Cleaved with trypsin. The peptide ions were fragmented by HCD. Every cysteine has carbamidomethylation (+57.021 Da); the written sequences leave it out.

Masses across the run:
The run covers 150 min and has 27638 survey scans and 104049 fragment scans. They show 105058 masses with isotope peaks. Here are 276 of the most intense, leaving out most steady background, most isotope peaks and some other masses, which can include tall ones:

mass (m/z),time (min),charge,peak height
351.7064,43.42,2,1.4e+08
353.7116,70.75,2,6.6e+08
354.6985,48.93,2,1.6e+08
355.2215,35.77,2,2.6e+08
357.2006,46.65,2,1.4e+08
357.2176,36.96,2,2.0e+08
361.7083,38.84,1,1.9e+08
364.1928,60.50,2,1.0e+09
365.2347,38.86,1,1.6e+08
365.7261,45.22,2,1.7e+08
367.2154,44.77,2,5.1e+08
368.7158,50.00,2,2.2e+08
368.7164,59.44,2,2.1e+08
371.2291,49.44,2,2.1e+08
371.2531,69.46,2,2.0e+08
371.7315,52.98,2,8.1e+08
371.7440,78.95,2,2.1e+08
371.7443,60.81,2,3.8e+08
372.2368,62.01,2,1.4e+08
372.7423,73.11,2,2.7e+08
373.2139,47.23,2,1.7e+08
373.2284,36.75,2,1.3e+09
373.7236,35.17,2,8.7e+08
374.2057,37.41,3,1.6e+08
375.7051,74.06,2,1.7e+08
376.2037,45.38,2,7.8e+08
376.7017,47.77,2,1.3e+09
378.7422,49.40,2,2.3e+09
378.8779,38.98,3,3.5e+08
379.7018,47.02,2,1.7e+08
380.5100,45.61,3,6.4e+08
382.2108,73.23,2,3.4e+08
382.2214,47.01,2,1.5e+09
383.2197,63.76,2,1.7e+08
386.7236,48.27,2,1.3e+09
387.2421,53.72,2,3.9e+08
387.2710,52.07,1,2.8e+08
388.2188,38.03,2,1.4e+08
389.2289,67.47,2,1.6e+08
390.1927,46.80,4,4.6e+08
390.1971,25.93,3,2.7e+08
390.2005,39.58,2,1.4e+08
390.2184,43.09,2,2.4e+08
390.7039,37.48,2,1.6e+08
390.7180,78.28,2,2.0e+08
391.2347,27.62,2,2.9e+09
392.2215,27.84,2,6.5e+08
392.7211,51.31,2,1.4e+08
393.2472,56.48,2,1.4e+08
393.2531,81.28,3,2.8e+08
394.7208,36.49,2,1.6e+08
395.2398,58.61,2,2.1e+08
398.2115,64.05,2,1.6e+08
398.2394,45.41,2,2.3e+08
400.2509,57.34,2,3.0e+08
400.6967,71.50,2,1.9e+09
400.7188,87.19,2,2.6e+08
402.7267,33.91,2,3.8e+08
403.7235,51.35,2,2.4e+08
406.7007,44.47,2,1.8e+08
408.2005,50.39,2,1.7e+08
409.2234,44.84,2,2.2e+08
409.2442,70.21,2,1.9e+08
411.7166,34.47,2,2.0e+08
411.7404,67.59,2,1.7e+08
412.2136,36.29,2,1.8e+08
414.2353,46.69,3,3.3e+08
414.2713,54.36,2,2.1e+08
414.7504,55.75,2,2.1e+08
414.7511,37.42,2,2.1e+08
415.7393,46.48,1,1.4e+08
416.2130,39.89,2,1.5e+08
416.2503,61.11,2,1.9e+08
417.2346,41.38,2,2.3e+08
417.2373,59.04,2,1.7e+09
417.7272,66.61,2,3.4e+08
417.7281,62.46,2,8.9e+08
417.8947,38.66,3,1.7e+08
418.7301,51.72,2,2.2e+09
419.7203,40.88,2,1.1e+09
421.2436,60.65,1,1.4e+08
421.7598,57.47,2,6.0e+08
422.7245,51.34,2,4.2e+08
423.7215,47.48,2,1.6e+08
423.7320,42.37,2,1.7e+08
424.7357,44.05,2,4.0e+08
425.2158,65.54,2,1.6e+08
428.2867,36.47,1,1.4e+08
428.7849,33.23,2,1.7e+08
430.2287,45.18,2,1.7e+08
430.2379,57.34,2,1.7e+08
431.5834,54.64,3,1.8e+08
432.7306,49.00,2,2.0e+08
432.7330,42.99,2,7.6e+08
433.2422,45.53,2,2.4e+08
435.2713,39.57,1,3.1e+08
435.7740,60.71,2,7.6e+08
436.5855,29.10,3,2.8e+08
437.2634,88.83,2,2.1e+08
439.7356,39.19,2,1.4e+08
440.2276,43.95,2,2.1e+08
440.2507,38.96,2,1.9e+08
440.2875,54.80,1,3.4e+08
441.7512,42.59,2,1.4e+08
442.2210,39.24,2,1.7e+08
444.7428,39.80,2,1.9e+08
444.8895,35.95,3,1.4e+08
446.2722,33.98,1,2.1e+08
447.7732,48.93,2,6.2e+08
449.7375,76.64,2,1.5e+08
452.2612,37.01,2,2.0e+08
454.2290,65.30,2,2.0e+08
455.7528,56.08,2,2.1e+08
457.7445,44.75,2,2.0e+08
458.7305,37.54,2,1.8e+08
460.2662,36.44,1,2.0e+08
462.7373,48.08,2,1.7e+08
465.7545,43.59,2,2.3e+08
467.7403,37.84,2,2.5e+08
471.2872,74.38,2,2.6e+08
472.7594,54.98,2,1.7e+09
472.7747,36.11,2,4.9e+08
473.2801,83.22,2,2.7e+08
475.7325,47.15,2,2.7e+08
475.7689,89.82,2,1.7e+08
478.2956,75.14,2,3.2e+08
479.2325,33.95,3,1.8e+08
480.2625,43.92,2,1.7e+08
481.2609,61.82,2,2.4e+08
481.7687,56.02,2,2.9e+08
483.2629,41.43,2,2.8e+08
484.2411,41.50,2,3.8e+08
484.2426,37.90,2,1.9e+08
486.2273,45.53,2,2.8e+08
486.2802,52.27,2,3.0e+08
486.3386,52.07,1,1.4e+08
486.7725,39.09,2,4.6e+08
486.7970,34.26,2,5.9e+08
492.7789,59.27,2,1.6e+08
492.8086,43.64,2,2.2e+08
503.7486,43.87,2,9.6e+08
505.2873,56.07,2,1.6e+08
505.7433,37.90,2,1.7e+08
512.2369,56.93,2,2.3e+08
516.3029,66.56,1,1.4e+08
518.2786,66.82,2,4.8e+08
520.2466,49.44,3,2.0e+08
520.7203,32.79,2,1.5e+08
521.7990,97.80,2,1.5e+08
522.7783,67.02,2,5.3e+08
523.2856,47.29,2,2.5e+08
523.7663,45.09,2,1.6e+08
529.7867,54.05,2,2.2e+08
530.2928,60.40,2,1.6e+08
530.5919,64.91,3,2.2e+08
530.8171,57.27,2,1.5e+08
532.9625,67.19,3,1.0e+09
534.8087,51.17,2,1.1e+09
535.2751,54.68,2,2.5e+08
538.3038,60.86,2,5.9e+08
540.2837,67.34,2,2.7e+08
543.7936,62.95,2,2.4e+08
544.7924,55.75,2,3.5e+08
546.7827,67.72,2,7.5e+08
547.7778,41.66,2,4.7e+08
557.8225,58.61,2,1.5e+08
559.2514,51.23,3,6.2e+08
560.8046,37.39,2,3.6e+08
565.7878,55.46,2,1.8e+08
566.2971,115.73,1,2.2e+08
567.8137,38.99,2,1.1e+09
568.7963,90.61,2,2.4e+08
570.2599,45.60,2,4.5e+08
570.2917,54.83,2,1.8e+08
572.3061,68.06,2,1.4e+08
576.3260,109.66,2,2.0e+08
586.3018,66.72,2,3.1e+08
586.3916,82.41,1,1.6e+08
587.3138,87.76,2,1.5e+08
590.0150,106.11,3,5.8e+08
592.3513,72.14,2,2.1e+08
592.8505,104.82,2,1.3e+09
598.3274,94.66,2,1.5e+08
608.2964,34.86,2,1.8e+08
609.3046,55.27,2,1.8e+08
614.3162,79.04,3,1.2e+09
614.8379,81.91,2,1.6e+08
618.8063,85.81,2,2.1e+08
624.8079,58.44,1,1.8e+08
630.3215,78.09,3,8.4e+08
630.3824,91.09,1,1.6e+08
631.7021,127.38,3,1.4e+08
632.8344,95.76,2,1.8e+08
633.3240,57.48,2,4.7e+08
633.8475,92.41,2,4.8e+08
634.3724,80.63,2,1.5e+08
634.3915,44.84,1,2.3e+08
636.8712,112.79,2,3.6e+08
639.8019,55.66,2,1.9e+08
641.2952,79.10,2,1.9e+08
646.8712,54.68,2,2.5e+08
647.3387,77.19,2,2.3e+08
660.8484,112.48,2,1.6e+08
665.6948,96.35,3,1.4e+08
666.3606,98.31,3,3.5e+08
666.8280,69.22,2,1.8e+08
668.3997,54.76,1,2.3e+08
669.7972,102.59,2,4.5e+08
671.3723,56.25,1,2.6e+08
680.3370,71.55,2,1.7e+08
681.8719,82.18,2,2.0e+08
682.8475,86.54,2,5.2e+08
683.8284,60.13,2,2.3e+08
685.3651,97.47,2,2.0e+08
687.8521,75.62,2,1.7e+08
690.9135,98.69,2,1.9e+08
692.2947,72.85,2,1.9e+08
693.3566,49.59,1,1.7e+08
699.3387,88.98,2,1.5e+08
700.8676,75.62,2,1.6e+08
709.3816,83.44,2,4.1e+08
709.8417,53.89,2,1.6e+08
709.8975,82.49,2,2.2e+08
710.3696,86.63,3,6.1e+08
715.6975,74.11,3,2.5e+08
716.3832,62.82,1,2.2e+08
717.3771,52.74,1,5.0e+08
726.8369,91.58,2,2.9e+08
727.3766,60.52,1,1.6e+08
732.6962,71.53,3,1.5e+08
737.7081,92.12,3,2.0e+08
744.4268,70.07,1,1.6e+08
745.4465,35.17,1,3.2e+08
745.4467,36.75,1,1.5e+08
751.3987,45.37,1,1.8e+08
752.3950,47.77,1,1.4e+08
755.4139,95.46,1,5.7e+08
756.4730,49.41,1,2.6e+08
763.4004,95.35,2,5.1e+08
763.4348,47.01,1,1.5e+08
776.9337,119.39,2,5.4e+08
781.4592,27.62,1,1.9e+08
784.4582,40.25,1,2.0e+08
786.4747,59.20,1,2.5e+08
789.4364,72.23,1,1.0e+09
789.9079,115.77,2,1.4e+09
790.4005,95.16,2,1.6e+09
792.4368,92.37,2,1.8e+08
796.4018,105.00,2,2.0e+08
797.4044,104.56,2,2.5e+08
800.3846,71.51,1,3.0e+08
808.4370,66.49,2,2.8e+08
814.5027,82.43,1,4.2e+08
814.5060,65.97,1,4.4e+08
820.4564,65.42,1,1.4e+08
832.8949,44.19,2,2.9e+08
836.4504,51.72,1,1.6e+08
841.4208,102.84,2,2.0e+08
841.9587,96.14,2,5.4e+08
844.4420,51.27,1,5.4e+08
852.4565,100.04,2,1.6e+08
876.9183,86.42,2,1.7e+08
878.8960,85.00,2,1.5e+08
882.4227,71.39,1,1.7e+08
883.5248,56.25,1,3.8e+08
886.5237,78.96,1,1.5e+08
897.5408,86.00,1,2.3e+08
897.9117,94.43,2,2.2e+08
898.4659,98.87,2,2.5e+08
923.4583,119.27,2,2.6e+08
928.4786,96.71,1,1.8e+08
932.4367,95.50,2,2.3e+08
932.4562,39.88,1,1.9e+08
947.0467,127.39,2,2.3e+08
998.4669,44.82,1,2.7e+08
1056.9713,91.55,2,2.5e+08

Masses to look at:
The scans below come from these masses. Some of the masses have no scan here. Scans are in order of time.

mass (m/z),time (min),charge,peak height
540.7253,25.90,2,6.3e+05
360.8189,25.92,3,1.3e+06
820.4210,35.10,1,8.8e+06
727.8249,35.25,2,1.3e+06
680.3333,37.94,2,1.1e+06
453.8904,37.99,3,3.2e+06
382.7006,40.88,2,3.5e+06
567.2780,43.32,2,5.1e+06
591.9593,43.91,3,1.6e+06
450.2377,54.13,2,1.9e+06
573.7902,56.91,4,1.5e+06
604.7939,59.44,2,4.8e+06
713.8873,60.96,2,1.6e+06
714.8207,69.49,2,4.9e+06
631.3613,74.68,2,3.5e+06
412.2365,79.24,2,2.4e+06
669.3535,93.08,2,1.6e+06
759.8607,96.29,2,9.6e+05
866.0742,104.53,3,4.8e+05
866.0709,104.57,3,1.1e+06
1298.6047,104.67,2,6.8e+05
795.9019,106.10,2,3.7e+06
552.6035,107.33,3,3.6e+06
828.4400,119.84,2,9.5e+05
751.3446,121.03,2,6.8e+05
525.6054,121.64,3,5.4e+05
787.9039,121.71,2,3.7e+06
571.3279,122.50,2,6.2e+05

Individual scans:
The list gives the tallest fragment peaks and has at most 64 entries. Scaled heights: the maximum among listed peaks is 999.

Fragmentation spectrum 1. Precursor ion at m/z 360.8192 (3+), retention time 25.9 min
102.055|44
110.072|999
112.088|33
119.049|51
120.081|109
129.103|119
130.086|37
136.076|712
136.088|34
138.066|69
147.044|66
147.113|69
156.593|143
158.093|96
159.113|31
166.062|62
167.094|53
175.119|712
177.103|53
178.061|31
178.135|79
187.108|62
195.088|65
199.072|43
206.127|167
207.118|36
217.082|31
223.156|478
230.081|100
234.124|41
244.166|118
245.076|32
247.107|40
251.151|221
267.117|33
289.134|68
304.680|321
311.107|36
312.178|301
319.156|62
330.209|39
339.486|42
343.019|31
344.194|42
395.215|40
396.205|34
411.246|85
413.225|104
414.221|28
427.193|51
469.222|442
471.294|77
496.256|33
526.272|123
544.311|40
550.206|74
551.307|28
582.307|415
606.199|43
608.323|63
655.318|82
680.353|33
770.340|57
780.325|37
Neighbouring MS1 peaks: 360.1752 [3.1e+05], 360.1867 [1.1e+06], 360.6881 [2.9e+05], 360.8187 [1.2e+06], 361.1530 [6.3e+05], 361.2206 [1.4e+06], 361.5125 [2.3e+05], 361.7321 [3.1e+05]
Interpreted peaks: 102.055: immonium E, 110.072: immonium H, 112.088: immonium R-NH3, 136.076: immonium Y, 156.593: y2²⁺, 158.093: y1-NH3, 175.119: y1, 206.127: y3²⁺, 217.082: internal DE-CO, 245.076: internal DE, 247.107: b2-CH4SO, 311.107: b2, 312.178: y2, 319.156: y5-H2O²⁺, 339.486: parent-CH4SO³⁺, 411.246: y3, 526.272: y4, 655.318: y5, 770.340: y6
Assignment: YM(ox)DEDVHR (very high)

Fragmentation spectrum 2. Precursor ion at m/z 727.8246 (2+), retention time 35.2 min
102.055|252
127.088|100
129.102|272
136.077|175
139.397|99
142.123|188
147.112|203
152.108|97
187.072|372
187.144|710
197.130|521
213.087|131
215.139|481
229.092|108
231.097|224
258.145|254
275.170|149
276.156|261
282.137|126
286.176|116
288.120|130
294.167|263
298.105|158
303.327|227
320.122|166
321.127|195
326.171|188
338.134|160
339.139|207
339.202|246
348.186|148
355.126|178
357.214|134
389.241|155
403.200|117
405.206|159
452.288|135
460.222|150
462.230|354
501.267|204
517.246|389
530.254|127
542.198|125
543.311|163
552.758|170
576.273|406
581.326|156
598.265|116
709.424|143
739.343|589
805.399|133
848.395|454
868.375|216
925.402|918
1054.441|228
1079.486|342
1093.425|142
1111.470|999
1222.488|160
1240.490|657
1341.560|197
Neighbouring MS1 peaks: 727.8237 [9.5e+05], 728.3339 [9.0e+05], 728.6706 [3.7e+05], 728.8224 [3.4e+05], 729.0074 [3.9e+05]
Interpreted peaks: 102.055: immonium E, 129.102: y1-H2O, 136.077: immonium Y, 147.112: y1, 187.072: internal EG, 187.144: a2, 197.130: b2-H2O, 213.087: internal TE-H2O, 215.139: b2, 229.092: internal NGG, 231.097: internal TE, 288.120: internal TEG, 326.171: b3-H2O, 348.186: y3, 405.206: y4, 462.230: y5, 530.254: b5, 576.273: y6, 739.343: y7, 868.375: y8, 925.402: y9, 1054.441: y10, 1111.470: y11, 1222.488: y12-H2O, 1240.490: y12, 1341.560: y13
Assignment: LTEGEGEYNGGSNK (very high)

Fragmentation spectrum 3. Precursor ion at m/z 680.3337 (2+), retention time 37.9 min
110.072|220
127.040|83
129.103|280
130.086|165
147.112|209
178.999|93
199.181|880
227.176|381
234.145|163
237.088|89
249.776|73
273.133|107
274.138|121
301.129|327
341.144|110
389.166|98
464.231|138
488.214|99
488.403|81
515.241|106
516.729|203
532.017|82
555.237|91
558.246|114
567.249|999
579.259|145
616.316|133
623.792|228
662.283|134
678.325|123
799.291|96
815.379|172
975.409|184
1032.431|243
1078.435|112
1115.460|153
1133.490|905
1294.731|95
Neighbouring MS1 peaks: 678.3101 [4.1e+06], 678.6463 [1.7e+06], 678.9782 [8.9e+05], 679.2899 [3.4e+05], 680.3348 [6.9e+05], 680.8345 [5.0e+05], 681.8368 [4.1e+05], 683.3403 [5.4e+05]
Interpreted peaks: 110.072: immonium H, 129.103: y1-H2O, 130.086: y1-NH3, 147.112: y1, 199.181: a2, 227.176: b2, 234.145: y2, 464.231: y4, 488.214: y8²⁺, 516.729: y9²⁺, 558.246: y10-H2O²⁺, 567.249: y10²⁺, 579.259: y5, 623.792: y11²⁺, 678.325: y6, 815.379: y7, 975.409: y8, 1032.431: y9, 1115.460: y10-H2O, 1133.490: y10
Assignment: LITGCHVDETSK (very high)

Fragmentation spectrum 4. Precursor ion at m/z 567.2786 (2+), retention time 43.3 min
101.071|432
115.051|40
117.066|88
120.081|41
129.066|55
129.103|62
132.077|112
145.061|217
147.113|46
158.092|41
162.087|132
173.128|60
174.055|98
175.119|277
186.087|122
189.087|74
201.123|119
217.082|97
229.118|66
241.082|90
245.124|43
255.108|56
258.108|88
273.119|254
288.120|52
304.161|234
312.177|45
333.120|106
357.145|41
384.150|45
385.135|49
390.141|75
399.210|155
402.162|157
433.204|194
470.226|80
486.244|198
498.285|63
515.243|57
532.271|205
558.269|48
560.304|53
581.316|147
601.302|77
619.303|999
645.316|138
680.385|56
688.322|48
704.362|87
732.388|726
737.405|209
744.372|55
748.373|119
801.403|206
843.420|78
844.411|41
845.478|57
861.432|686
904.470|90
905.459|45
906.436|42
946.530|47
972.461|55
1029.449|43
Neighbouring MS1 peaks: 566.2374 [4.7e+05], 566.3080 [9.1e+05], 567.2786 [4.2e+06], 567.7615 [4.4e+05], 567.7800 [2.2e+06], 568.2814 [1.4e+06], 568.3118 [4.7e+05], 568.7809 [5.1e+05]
Interpreted peaks: 101.071: immonium Q, 117.066: a2, 145.061: b2, 158.092: y1-NH3, 173.128: internal LS-CO, 175.119: y1, 186.087: internal GQ, 201.123: internal LS, 229.118: internal VE, 245.124: a3, 255.108: b3-H2O, 258.108: internal QE, 273.119: b3, 304.161: y2, 384.150: b4-H2O, 385.135: b4-NH3, 402.162: b4, 433.204: y3, 486.244: y8-H2O²⁺, 515.243: b5, 532.271: y4, 558.269: parent-H2O²⁺, 619.303: y5, 732.388: y6, 843.420: y7-H2O, 844.411: y7-NH3, 861.432: y7, 972.461: y8-NH3
Assignment: SGQELSVEER (very high)

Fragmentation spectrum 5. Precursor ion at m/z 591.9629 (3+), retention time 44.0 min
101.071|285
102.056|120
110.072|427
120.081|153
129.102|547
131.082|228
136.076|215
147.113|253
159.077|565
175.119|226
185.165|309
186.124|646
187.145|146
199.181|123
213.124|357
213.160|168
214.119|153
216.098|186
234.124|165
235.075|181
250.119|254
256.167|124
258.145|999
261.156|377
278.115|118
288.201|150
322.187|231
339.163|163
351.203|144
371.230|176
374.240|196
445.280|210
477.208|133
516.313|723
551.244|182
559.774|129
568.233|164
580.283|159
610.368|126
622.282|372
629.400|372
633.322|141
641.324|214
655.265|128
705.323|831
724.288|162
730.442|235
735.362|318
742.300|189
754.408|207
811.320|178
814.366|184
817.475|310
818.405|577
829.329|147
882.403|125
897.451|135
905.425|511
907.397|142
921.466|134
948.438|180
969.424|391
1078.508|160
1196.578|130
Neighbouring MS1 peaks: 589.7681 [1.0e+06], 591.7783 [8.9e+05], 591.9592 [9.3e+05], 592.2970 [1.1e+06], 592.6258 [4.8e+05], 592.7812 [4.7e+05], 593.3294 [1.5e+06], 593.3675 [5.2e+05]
Interpreted peaks: 101.071: immonium Q, 102.056: immonium E, 110.072: immonium H, 129.102: y1-H2O, 131.082: y2²⁺, 147.113: y1, 256.167: internal IAA, 261.156: y2, 374.240: y3, 445.280: y4, 516.313: y5, 568.233: b5, 629.400: y6, 655.265: b6, 724.288: b7-H2O, 730.442: y7, 742.300: b7, 811.320: b8-H2O, 814.366: b16²⁺, 817.475: y8, 829.329: b8
Assignment: TAHEESSSQSTIAALNK (high)

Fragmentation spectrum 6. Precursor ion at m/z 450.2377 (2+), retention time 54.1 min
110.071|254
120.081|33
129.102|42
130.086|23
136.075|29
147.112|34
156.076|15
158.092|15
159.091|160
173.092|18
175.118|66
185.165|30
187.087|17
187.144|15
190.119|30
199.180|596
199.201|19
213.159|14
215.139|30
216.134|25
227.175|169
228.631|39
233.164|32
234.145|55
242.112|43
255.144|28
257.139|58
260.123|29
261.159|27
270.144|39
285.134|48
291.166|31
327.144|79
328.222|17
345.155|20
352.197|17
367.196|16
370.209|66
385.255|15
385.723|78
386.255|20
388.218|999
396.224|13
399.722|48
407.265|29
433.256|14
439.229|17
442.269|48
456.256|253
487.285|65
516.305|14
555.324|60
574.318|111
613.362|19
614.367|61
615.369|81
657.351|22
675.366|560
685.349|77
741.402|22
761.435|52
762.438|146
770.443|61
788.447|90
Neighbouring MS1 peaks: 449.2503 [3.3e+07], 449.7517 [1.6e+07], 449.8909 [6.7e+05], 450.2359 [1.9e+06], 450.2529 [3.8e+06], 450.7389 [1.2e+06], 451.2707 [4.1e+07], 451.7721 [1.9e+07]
Interpreted peaks: 158.092: y1-NH3, 159.091: immonium W, 175.118: y1, 228.631: y4²⁺, 327.144: b3-H2O, 345.155: b3, 439.229: y4-NH3, 456.256: y4, 555.324: y5, 741.402: y6
Assignment: ASWVPPSR (moderate)

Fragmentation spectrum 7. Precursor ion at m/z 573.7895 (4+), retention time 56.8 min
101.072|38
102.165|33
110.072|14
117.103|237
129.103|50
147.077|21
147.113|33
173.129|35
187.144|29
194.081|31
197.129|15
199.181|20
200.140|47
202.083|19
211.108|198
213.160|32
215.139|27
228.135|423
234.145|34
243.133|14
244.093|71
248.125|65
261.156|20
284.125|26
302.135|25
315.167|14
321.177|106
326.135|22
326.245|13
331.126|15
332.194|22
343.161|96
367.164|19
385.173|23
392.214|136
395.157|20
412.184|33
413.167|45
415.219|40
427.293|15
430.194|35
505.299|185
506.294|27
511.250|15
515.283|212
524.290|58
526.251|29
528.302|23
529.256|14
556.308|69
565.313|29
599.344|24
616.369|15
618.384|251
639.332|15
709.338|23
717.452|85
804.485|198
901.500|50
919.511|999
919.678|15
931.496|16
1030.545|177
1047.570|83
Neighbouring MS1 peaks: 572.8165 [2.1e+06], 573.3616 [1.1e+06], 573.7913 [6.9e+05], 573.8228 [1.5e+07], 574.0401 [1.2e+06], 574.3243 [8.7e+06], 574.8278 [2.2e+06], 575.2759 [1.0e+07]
Interpreted peaks: 101.072: immonium Q, 110.072: immonium H, 129.103: y1-H2O, 147.113: y1, 261.156: y2, 599.344: y5-NH3, 616.369: y5, 709.338: b13²⁺
Assignment: PAGQNKPLTHDEEMQIEINK (low)

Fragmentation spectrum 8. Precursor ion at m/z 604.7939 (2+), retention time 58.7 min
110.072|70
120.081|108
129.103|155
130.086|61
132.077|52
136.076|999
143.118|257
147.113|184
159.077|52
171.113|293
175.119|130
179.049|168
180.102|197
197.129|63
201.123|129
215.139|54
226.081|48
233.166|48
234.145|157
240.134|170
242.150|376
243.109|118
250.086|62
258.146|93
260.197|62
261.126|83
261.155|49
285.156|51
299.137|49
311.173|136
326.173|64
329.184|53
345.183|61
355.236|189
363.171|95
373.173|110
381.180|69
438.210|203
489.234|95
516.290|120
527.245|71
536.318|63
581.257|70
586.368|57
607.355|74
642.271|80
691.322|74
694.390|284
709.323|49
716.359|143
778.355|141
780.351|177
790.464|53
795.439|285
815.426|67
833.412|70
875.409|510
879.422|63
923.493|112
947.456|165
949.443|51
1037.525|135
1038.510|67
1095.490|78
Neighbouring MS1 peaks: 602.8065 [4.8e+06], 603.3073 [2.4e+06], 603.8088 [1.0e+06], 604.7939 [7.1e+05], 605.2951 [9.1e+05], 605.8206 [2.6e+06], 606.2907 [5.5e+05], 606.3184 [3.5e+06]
Interpreted peaks: 129.103: y1-H2O, 130.086: y1-NH3, 136.076: immonium Y, 143.118: a2, 147.113: y1, 171.113: b2, 234.145: y2, 299.137: internal PSN, 438.210: y8²⁺, 527.245: internal PSNID, 642.271: internal PSNIDD, 691.322: y6, 778.355: y7, 875.409: y8, 1095.490: y10
Assignment: LGYPSNIDDSK (very high)

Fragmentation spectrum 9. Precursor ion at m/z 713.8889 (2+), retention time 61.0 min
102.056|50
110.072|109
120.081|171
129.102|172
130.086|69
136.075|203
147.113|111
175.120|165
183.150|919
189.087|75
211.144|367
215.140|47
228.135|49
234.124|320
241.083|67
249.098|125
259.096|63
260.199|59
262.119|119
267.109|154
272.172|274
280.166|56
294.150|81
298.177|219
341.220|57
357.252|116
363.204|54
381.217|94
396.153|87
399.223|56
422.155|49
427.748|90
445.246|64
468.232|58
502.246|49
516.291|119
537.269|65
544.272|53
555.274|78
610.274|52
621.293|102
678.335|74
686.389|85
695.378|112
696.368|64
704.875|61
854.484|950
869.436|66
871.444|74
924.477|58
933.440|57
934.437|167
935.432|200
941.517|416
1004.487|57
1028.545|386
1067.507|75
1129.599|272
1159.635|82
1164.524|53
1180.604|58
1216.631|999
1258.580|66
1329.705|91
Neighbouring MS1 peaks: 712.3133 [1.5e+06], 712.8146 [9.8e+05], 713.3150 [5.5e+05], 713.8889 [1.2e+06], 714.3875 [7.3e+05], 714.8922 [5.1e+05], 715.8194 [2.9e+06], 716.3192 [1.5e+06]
Interpreted peaks: 175.120: y1, 183.150: a2, 189.087: internal ST, 211.144: b2, 280.166: b3-H2O, 298.177: b3, 381.217: b4-H2O, 399.223: b4, 427.748: y9²⁺, 445.246: y4, 516.291: y5, 555.274: b6-H2O, 686.389: y7, 704.875: parent-H2O²⁺, 854.484: y9, 924.477: y10-NH3, 941.517: y10, 1028.545: y11, 1129.599: y12, 1216.631: y13, 1329.705: y14
Assignment: PISTSSPAGLAAAQR (very high)

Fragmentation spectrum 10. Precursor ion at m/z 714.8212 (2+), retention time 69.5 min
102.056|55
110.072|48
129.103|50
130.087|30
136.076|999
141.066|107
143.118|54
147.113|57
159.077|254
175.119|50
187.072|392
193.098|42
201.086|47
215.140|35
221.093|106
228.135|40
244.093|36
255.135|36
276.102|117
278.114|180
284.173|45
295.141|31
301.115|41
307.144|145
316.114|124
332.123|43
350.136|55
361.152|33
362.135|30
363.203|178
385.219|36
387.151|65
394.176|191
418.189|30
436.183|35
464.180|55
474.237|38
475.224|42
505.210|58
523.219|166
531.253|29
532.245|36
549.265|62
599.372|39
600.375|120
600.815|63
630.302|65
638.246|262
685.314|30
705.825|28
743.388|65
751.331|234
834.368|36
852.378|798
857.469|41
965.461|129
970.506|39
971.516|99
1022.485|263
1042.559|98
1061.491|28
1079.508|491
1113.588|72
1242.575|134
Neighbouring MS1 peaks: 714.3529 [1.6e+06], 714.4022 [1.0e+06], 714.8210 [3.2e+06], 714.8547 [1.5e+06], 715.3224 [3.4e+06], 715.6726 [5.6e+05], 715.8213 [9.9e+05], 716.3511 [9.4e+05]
Interpreted peaks: 102.056: immonium E, 129.103: y1-H2O, 130.087: y1-NH3, 136.076: immonium Y, 147.113: y1, 159.077: a2, 187.072: b2, 193.098: internal YG-CO, 215.140: internal IT, 221.093: internal YG, 228.135: internal GGI, 278.114: internal YGG, 307.144: y2, 332.123: b3-H2O, 350.136: b3, 394.176: y3, 436.183: a5, 464.180: b5, 505.210: y4-H2O, 523.219: y4, 531.253: y10-H2O²⁺, 638.246: y5, 751.331: y6, 834.368: y7-H2O, 852.378: y7, 965.461: y8, 1022.485: y9, 1061.491: y10-H2O, 1079.508: y10, 1242.575: y11
Assignment: GEYGGITLDESCK (very high)
Likely interfering peptide: DAEAANLINMTHK (2+), giving 284.173: y2, 316.114: b3, 385.219: y3, 387.151: b4, 630.302: y5, 685.314: b7, 743.388: y6

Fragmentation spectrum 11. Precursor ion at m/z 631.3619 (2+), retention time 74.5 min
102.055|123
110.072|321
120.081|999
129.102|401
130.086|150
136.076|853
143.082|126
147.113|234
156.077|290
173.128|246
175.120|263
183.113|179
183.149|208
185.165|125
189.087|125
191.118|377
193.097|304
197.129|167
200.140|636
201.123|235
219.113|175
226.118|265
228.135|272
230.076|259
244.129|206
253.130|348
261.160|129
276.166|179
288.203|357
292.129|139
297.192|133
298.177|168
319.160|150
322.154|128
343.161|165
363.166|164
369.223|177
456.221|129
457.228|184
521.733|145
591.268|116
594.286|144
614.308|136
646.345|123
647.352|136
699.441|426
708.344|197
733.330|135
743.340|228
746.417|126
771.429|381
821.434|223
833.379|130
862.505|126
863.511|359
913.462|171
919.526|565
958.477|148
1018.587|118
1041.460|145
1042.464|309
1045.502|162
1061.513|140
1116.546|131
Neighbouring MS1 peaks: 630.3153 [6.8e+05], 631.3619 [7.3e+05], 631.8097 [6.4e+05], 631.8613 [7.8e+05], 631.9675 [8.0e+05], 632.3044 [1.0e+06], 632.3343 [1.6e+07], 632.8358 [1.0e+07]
Interpreted peaks: 129.102: y1-H2O, 130.086: y1-NH3, 136.076: immonium Y, 143.082: b2, 147.113: y1, 226.118: b3-H2O, 244.129: b3, 699.441: y7, 862.505: y8, 919.526: y9, 1018.587: y10
Assignment: AATVGYPVAIATK (very high)

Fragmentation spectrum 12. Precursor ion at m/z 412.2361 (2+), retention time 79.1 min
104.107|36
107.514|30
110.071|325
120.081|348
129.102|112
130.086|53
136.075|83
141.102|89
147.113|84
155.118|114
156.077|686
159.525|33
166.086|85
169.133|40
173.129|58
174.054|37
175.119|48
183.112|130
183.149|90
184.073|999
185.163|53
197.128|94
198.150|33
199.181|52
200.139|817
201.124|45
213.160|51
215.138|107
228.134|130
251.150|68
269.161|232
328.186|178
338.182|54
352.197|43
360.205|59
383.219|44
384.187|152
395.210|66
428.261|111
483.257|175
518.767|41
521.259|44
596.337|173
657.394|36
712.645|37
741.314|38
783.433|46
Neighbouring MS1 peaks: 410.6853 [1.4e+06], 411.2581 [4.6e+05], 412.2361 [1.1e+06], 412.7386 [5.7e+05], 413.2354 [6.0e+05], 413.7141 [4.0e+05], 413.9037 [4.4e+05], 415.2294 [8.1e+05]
Interpreted peaks: 110.071: immonium H, 156.077: y1, 185.163: internal LV-CO, 200.139: a2, 213.160: internal LV, 228.134: b2, 251.150: y2-H2O, 269.161: y2, 328.186: internal LVD, 384.187: y3, 483.257: y4, 596.337: y5
Assignment: NILVDLH (very high)

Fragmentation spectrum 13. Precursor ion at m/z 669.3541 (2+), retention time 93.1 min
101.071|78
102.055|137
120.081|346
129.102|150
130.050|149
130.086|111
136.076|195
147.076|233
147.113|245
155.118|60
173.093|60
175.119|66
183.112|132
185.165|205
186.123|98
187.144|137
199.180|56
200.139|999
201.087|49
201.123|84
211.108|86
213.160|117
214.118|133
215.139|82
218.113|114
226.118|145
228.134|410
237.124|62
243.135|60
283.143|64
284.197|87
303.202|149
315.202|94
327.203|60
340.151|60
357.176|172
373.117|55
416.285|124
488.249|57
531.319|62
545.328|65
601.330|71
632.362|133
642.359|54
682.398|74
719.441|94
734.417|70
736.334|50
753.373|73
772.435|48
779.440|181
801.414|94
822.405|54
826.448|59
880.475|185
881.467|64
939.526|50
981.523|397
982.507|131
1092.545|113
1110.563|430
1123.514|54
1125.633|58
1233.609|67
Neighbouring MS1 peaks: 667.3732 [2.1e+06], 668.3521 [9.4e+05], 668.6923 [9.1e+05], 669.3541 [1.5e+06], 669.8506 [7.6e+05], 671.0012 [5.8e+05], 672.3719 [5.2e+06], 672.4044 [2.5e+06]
Interpreted peaks: 102.055: immonium E, 120.081: immonium F, 129.102: y1-H2O, 130.086: y1-NH3, 147.113: y1, 200.139: a2, 211.108: b2-NH3, 215.139: internal LE-CO, 228.134: b2, 243.135: internal LE, 303.202: y3, 340.151: b3-NH3, 357.176: b3, 416.285: y4, 545.328: y5, 632.362: y6, 880.475: y8, 981.523: y9, 1092.545: y10-H2O, 1110.563: y10
Assignment: NLETTFSEIGVK (very high)

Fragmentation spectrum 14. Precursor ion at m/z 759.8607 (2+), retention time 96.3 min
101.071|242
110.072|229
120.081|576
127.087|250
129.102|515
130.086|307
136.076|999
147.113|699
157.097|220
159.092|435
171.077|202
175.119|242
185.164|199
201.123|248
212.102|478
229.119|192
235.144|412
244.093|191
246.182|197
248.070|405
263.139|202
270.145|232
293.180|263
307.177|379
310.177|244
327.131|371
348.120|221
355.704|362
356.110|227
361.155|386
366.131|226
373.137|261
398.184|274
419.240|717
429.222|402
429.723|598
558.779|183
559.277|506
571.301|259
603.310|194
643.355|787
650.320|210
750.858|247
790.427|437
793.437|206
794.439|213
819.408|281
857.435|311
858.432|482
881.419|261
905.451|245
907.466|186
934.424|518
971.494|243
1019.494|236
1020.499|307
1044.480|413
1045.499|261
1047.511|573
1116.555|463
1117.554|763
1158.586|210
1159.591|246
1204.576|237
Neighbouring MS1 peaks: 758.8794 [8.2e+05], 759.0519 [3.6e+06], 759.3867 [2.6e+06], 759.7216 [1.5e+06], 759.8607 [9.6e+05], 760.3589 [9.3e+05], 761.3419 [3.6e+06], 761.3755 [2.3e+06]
Interpreted peaks: 101.071: a1, 120.081: immonium F, 129.102: y1-H2O, 130.086: y1-NH3, 136.076: immonium Y, 147.113: y1, 244.093: b2, 310.177: y2, 356.110: b3-NH3, 373.137: b3, 750.858: parent-H2O²⁺, 819.408: y6, 934.424: y7, 1044.480: b9-H2O, 1047.511: y8
Assignment: QDEVIDSQFFYK (very high)

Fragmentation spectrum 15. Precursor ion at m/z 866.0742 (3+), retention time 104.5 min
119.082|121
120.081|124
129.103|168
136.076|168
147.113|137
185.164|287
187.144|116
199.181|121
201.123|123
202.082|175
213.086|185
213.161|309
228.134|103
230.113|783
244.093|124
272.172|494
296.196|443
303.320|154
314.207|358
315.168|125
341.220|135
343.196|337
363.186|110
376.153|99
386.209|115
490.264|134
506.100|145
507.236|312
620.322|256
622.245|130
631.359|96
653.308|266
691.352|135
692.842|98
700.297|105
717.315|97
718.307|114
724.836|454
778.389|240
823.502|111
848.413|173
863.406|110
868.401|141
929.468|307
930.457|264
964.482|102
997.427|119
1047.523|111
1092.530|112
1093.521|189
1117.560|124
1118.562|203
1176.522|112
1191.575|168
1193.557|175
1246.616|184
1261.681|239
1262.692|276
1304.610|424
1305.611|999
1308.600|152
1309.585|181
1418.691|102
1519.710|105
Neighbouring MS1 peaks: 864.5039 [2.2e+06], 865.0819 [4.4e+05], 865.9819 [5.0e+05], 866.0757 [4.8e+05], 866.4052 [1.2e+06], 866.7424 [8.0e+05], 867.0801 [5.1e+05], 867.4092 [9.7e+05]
Interpreted peaks: 120.081: immonium F, 129.103: y1-H2O, 147.113: y1, 213.086: b2-NH3, 230.113: b2, 244.093: internal ADG, 343.196: b3, 363.186: y3, 490.264: b4, 507.236: y5, 620.322: y6, 691.352: y7, 778.389: y8, 964.482: y10, 1176.522: y12-NH3, 1193.557: y12, 1308.600: y13
Assignment: TQLFGPADGSNSLDDNVSSALGSTDK (high)

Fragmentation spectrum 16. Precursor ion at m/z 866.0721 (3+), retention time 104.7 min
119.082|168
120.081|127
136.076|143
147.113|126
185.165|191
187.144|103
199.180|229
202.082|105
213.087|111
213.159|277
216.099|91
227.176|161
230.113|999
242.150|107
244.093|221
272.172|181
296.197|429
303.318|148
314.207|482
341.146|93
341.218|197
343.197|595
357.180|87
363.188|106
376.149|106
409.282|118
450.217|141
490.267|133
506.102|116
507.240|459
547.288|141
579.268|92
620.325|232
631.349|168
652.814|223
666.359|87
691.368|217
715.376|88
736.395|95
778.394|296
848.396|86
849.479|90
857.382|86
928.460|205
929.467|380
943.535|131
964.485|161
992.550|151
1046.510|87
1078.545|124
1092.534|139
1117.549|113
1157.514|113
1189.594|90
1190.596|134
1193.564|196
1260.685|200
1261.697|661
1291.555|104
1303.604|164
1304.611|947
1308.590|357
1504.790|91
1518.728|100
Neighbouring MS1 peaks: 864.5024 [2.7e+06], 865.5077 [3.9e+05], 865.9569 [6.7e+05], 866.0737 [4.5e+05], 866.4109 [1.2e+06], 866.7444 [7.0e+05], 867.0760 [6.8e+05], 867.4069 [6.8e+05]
Same precursor as scan 15 and at about the same time. The peaks in common include that scan's y1, y3, y5, y6, y7, y8, y12 and y13.
Interpreted peaks: 120.081: immonium F, 147.113: y1, 213.087: b2-NH3, 230.113: b2, 242.150: internal ALG, 244.093: internal ADG, 341.146: internal GPAD, 343.197: b3, 363.188: y3, 450.217: y4, 490.267: b4, 507.240: y5, 547.288: b5, 620.325: y6, 691.368: y7, 715.376: b7, 778.394: y8, 848.396: y9-NH3, 1078.545: y11, 1157.514: b12-H2O, 1193.564: y12, 1291.555: y13-NH3, 1308.590: y13
Assignment: TQLFGPADGSNSLDDNVSSALGSTDK (very high)

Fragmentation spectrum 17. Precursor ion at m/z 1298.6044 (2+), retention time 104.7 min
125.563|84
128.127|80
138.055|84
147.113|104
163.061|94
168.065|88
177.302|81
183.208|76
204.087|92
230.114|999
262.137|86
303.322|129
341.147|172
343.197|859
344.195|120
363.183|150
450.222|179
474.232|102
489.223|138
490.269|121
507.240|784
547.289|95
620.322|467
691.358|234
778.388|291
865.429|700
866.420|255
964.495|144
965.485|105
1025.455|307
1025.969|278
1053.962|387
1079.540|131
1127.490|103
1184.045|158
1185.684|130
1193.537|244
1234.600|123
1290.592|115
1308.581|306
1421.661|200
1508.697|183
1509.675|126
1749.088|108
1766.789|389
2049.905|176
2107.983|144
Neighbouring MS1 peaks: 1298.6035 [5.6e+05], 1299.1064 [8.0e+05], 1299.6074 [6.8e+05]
The same neutral mass as scan 16, at another charge and at about the same time. The peaks in common include scan 16's y1, y3, y4, y5, y6, y7, y8 and y13.
Interpreted peaks: 147.113: y1, 230.114: b2, 262.137: y2, 343.197: b3, 363.183: y3, 450.222: y4, 489.223: y5-H2O, 490.269: b4, 507.240: y5, 547.289: b5, 620.322: y6, 691.358: y7, 778.388: y8, 865.429: y9, 964.495: y10, 1025.455: y21²⁺, 1053.962: y22²⁺, 1127.490: y23²⁺, 1184.045: y24²⁺, 1193.537: y12, 1290.592: y13-H2O, 1308.581: y13, 1421.661: y14, 1508.697: y15, 1766.789: y18, 2049.905: y21
Assignment: TQLFGPADGSNSLDDNVSSALGSTDK (very high)

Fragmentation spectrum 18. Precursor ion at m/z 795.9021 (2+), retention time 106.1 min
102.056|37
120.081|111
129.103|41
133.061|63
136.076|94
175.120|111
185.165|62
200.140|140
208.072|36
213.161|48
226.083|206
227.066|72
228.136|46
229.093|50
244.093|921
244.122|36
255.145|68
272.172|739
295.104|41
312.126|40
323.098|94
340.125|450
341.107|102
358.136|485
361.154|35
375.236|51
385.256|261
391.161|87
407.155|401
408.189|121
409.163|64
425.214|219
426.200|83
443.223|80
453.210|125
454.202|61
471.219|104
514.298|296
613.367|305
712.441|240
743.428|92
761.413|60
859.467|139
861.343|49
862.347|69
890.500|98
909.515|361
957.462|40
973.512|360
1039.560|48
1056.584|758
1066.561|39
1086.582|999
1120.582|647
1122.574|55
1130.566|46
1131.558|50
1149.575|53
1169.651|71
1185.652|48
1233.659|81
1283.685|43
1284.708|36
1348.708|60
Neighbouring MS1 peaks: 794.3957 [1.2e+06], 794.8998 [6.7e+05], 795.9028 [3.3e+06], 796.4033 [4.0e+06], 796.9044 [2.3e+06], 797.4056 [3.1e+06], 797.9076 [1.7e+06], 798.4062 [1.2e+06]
Interpreted peaks: 102.056: a1, 120.081: immonium F, 175.120: y1, 200.140: internal NI-CO, 226.083: b2-H2O, 227.066: b2-NH3, 228.136: internal NI, 229.093: internal NN, 244.093: b2, 255.145: y2-NH3, 272.172: y2, 340.125: b3-H2O, 341.107: b3-NH3, 358.136: b3, 361.154: internal NM(ox)V, 385.256: y3, 443.223: a4, 453.210: b4-H2O, 471.219: b4, 514.298: y4, 613.367: y5, 712.441: y6, 859.467: y7, 862.347: b7-NH3, 909.515: y8-CH4SO, 973.512: y8, 1056.584: y9-CH4SO, 1120.582: y9, 1233.659: y10
Assignment: ENNIFNM(ox)VVEIPR (very high)

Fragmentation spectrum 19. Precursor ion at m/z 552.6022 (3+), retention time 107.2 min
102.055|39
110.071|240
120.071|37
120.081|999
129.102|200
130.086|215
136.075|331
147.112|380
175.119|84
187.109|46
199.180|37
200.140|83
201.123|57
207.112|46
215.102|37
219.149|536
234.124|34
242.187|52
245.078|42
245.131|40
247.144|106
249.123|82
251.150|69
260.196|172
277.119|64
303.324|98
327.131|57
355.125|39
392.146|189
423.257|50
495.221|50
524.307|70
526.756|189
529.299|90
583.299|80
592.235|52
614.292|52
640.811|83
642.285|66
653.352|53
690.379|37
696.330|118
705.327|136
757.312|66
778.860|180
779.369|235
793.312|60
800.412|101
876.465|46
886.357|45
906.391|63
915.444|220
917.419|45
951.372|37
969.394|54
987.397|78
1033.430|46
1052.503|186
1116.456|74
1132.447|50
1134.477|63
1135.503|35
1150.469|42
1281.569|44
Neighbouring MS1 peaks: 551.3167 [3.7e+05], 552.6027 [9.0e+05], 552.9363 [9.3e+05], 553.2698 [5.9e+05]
Interpreted peaks: 102.055: immonium E, 110.071: immonium H, 120.081: immonium F, 129.102: y1-H2O, 130.086: y1-NH3, 136.075: immonium Y, 147.112: y1, 219.149: a2, 242.187: y2-H2O, 245.078: internal ED, 247.144: b2, 249.123: internal FE-CO, 251.150: internal LH, 260.196: y2, 277.119: internal FE, 392.146: internal FED, 423.257: y3, 495.221: internal EDLH, 524.307: y4, 526.756: y8²⁺, 583.299: y9²⁺, 640.811: y10²⁺, 653.352: y5, 696.330: y11-H2O²⁺, 705.327: y11²⁺, 778.860: y12²⁺, 800.412: y6, 915.444: y7, 1052.503: y8
Assignment: VFEDLHDFETYLK (very high)

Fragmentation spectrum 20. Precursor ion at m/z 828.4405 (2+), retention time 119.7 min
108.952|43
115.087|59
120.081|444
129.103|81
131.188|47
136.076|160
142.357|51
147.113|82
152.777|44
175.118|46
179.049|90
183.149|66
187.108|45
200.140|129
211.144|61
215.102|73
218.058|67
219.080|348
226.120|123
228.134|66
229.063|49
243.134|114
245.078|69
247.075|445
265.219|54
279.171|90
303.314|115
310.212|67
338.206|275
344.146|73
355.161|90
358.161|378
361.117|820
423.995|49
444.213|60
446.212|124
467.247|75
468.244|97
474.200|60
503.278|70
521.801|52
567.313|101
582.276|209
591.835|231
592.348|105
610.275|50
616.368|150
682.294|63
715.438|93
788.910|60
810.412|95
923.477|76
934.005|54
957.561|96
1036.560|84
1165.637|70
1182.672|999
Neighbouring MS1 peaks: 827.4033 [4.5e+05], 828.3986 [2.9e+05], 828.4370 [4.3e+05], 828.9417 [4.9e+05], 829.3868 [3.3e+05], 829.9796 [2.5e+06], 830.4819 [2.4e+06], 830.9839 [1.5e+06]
Interpreted peaks: 129.103: y1-H2O, 147.113: y1, 183.149: internal IP-CO, 200.140: internal NI-CO, 211.144: internal IP, 219.080: a2, 226.120: internal PQ, 228.134: internal NI, 229.063: b2-H2O, 243.134: internal EL, 247.075: b2, 355.161: internal PQE, 361.117: b3, 468.244: internal IPQE, 474.200: b4, 503.278: y4, 567.313: internal PQELV, 591.835: y10²⁺, 616.368: y5, 682.294: b6-NH3, 715.438: y6, 957.561: y8, 1165.637: y10-NH3, 1182.672: y10
Assignment: DMNIPQELVLENIK (very high)

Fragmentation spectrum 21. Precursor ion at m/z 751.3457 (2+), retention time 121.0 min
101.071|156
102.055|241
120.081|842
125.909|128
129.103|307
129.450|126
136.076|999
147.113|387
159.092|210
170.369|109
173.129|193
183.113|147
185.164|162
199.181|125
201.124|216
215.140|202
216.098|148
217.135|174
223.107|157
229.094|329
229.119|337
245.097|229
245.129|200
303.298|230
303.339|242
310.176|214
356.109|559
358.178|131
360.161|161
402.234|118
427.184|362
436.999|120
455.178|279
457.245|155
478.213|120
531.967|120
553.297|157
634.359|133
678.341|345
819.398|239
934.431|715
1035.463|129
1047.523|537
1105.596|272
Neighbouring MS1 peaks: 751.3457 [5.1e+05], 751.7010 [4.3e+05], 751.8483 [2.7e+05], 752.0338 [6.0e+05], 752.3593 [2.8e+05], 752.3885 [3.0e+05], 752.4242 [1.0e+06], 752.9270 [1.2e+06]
Against scan 14, this peptide measures about 17.03 Da lighter. Recurring here: scan 14's y1, y2, y6, y7 and y8. Moved by the same mass: that scan's b3 to 356.109.
Interpreted peaks: 101.071: immonium Q, 102.055: immonium E, 120.081: immonium F, 129.103: y1-H2O, 136.076: immonium Y, 147.113: y1, 201.124: internal EV-CO, 216.098: internal SQ, 229.119: internal EV, 310.176: y2, 356.109: b3, 427.184: a4, 455.178: b4, 457.245: y3, 819.398: y6, 934.431: y7, 1047.523: y8
Assignment: (pyro)-QDEVIDSQFFYK (very high)

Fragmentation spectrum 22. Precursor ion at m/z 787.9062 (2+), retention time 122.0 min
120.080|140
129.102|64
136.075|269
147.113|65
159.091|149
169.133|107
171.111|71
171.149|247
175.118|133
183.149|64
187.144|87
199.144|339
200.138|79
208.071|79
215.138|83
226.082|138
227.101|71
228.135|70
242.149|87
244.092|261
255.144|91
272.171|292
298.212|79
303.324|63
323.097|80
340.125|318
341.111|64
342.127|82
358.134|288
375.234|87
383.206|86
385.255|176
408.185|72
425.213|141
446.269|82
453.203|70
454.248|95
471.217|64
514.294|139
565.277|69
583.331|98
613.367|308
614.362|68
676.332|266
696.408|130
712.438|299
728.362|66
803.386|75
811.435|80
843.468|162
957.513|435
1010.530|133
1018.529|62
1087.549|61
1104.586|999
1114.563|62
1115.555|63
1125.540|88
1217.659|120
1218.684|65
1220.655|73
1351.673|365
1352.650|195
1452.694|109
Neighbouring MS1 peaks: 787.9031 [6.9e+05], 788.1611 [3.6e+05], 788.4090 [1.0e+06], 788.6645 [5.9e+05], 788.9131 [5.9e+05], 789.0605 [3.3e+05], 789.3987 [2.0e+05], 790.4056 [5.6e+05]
Relative to scan 18, this peptide measures about 15.99 Da lighter. Shared peaks include that scan's b3, b4, y1, y2, y3, y4, y5 and y6. Shifted by that mass: scan 18's y7 to 843.468, y8 to 957.513, y9 to 1104.586, y10 to 1217.659.
Interpreted peaks: 120.080: immonium F, 171.149: internal VV-CO, 175.118: y1, 199.144: internal VV, 200.138: internal NI-CO, 226.082: b2-H2O, 228.135: internal NI, 244.092: b2, 255.144: y2-NH3, 272.171: y2, 340.125: b3-H2O, 341.111: b3-NH3, 358.134: b3, 385.255: y3, 453.203: b4-H2O, 471.217: b4, 514.294: y4, 613.367: y5, 712.438: y6, 843.468: y7, 957.513: y8, 1087.549: y9-NH3, 1104.586: y9, 1217.659: y10
Assignment: ENNIFNMVVEIPR (very high)

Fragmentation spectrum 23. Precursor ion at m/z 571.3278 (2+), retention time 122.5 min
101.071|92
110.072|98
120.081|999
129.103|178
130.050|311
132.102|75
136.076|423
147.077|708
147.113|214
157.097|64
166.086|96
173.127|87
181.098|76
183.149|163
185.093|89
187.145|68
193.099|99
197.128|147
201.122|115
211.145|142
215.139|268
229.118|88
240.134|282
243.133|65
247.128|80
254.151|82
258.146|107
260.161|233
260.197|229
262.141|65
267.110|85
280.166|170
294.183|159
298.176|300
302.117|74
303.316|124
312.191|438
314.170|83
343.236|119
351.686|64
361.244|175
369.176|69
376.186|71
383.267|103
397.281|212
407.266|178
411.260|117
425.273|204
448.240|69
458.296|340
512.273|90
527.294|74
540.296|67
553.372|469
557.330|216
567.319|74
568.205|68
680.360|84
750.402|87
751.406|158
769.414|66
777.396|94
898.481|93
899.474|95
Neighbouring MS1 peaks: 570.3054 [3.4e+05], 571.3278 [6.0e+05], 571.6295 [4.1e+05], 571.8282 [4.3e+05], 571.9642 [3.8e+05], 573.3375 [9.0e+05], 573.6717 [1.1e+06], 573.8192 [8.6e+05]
Interpreted peaks: no ion series assigned
Assignment: unidentified

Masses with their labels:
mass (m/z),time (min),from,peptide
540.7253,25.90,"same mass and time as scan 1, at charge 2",YM(ox)DEDVHR
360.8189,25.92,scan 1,YM(ox)DEDVHR
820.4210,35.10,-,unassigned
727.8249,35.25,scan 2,LTEGEGEYNGGSNK
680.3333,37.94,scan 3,LITGCHVDETSK
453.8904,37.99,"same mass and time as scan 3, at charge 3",LITGCHVDETSK
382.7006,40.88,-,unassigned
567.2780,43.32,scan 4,SGQELSVEER
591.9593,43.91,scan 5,TAHEESSSQSTIAALNK
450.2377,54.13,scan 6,ASWVPPSR (uncertain)
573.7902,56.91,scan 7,PAGQNKPLTHDEEMQIEINK (uncertain)
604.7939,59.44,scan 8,LGYPSNIDDSK
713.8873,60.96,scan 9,PISTSSPAGLAAAQR
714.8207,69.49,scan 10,GEYGGITLDESCK
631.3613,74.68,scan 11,AATVGYPVAIATK
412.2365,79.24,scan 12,NILVDLH
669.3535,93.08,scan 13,NLETTFSEIGVK
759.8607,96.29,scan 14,QDEVIDSQFFYK
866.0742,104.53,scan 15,TQLFGPADGSNSLDDNVSSALGSTDK
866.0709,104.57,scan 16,TQLFGPADGSNSLDDNVSSALGSTDK
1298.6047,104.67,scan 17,TQLFGPADGSNSLDDNVSSALGSTDK
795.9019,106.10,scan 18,ENNIFNM(ox)VVEIPR
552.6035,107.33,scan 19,VFEDLHDFETYLK
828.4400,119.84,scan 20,DMNIPQELVLENIK
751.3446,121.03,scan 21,(pyro)-QDEVIDSQFFYK
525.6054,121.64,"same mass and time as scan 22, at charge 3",ENNIFNMVVEIPR
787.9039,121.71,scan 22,ENNIFNMVVEIPR
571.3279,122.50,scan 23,unassigned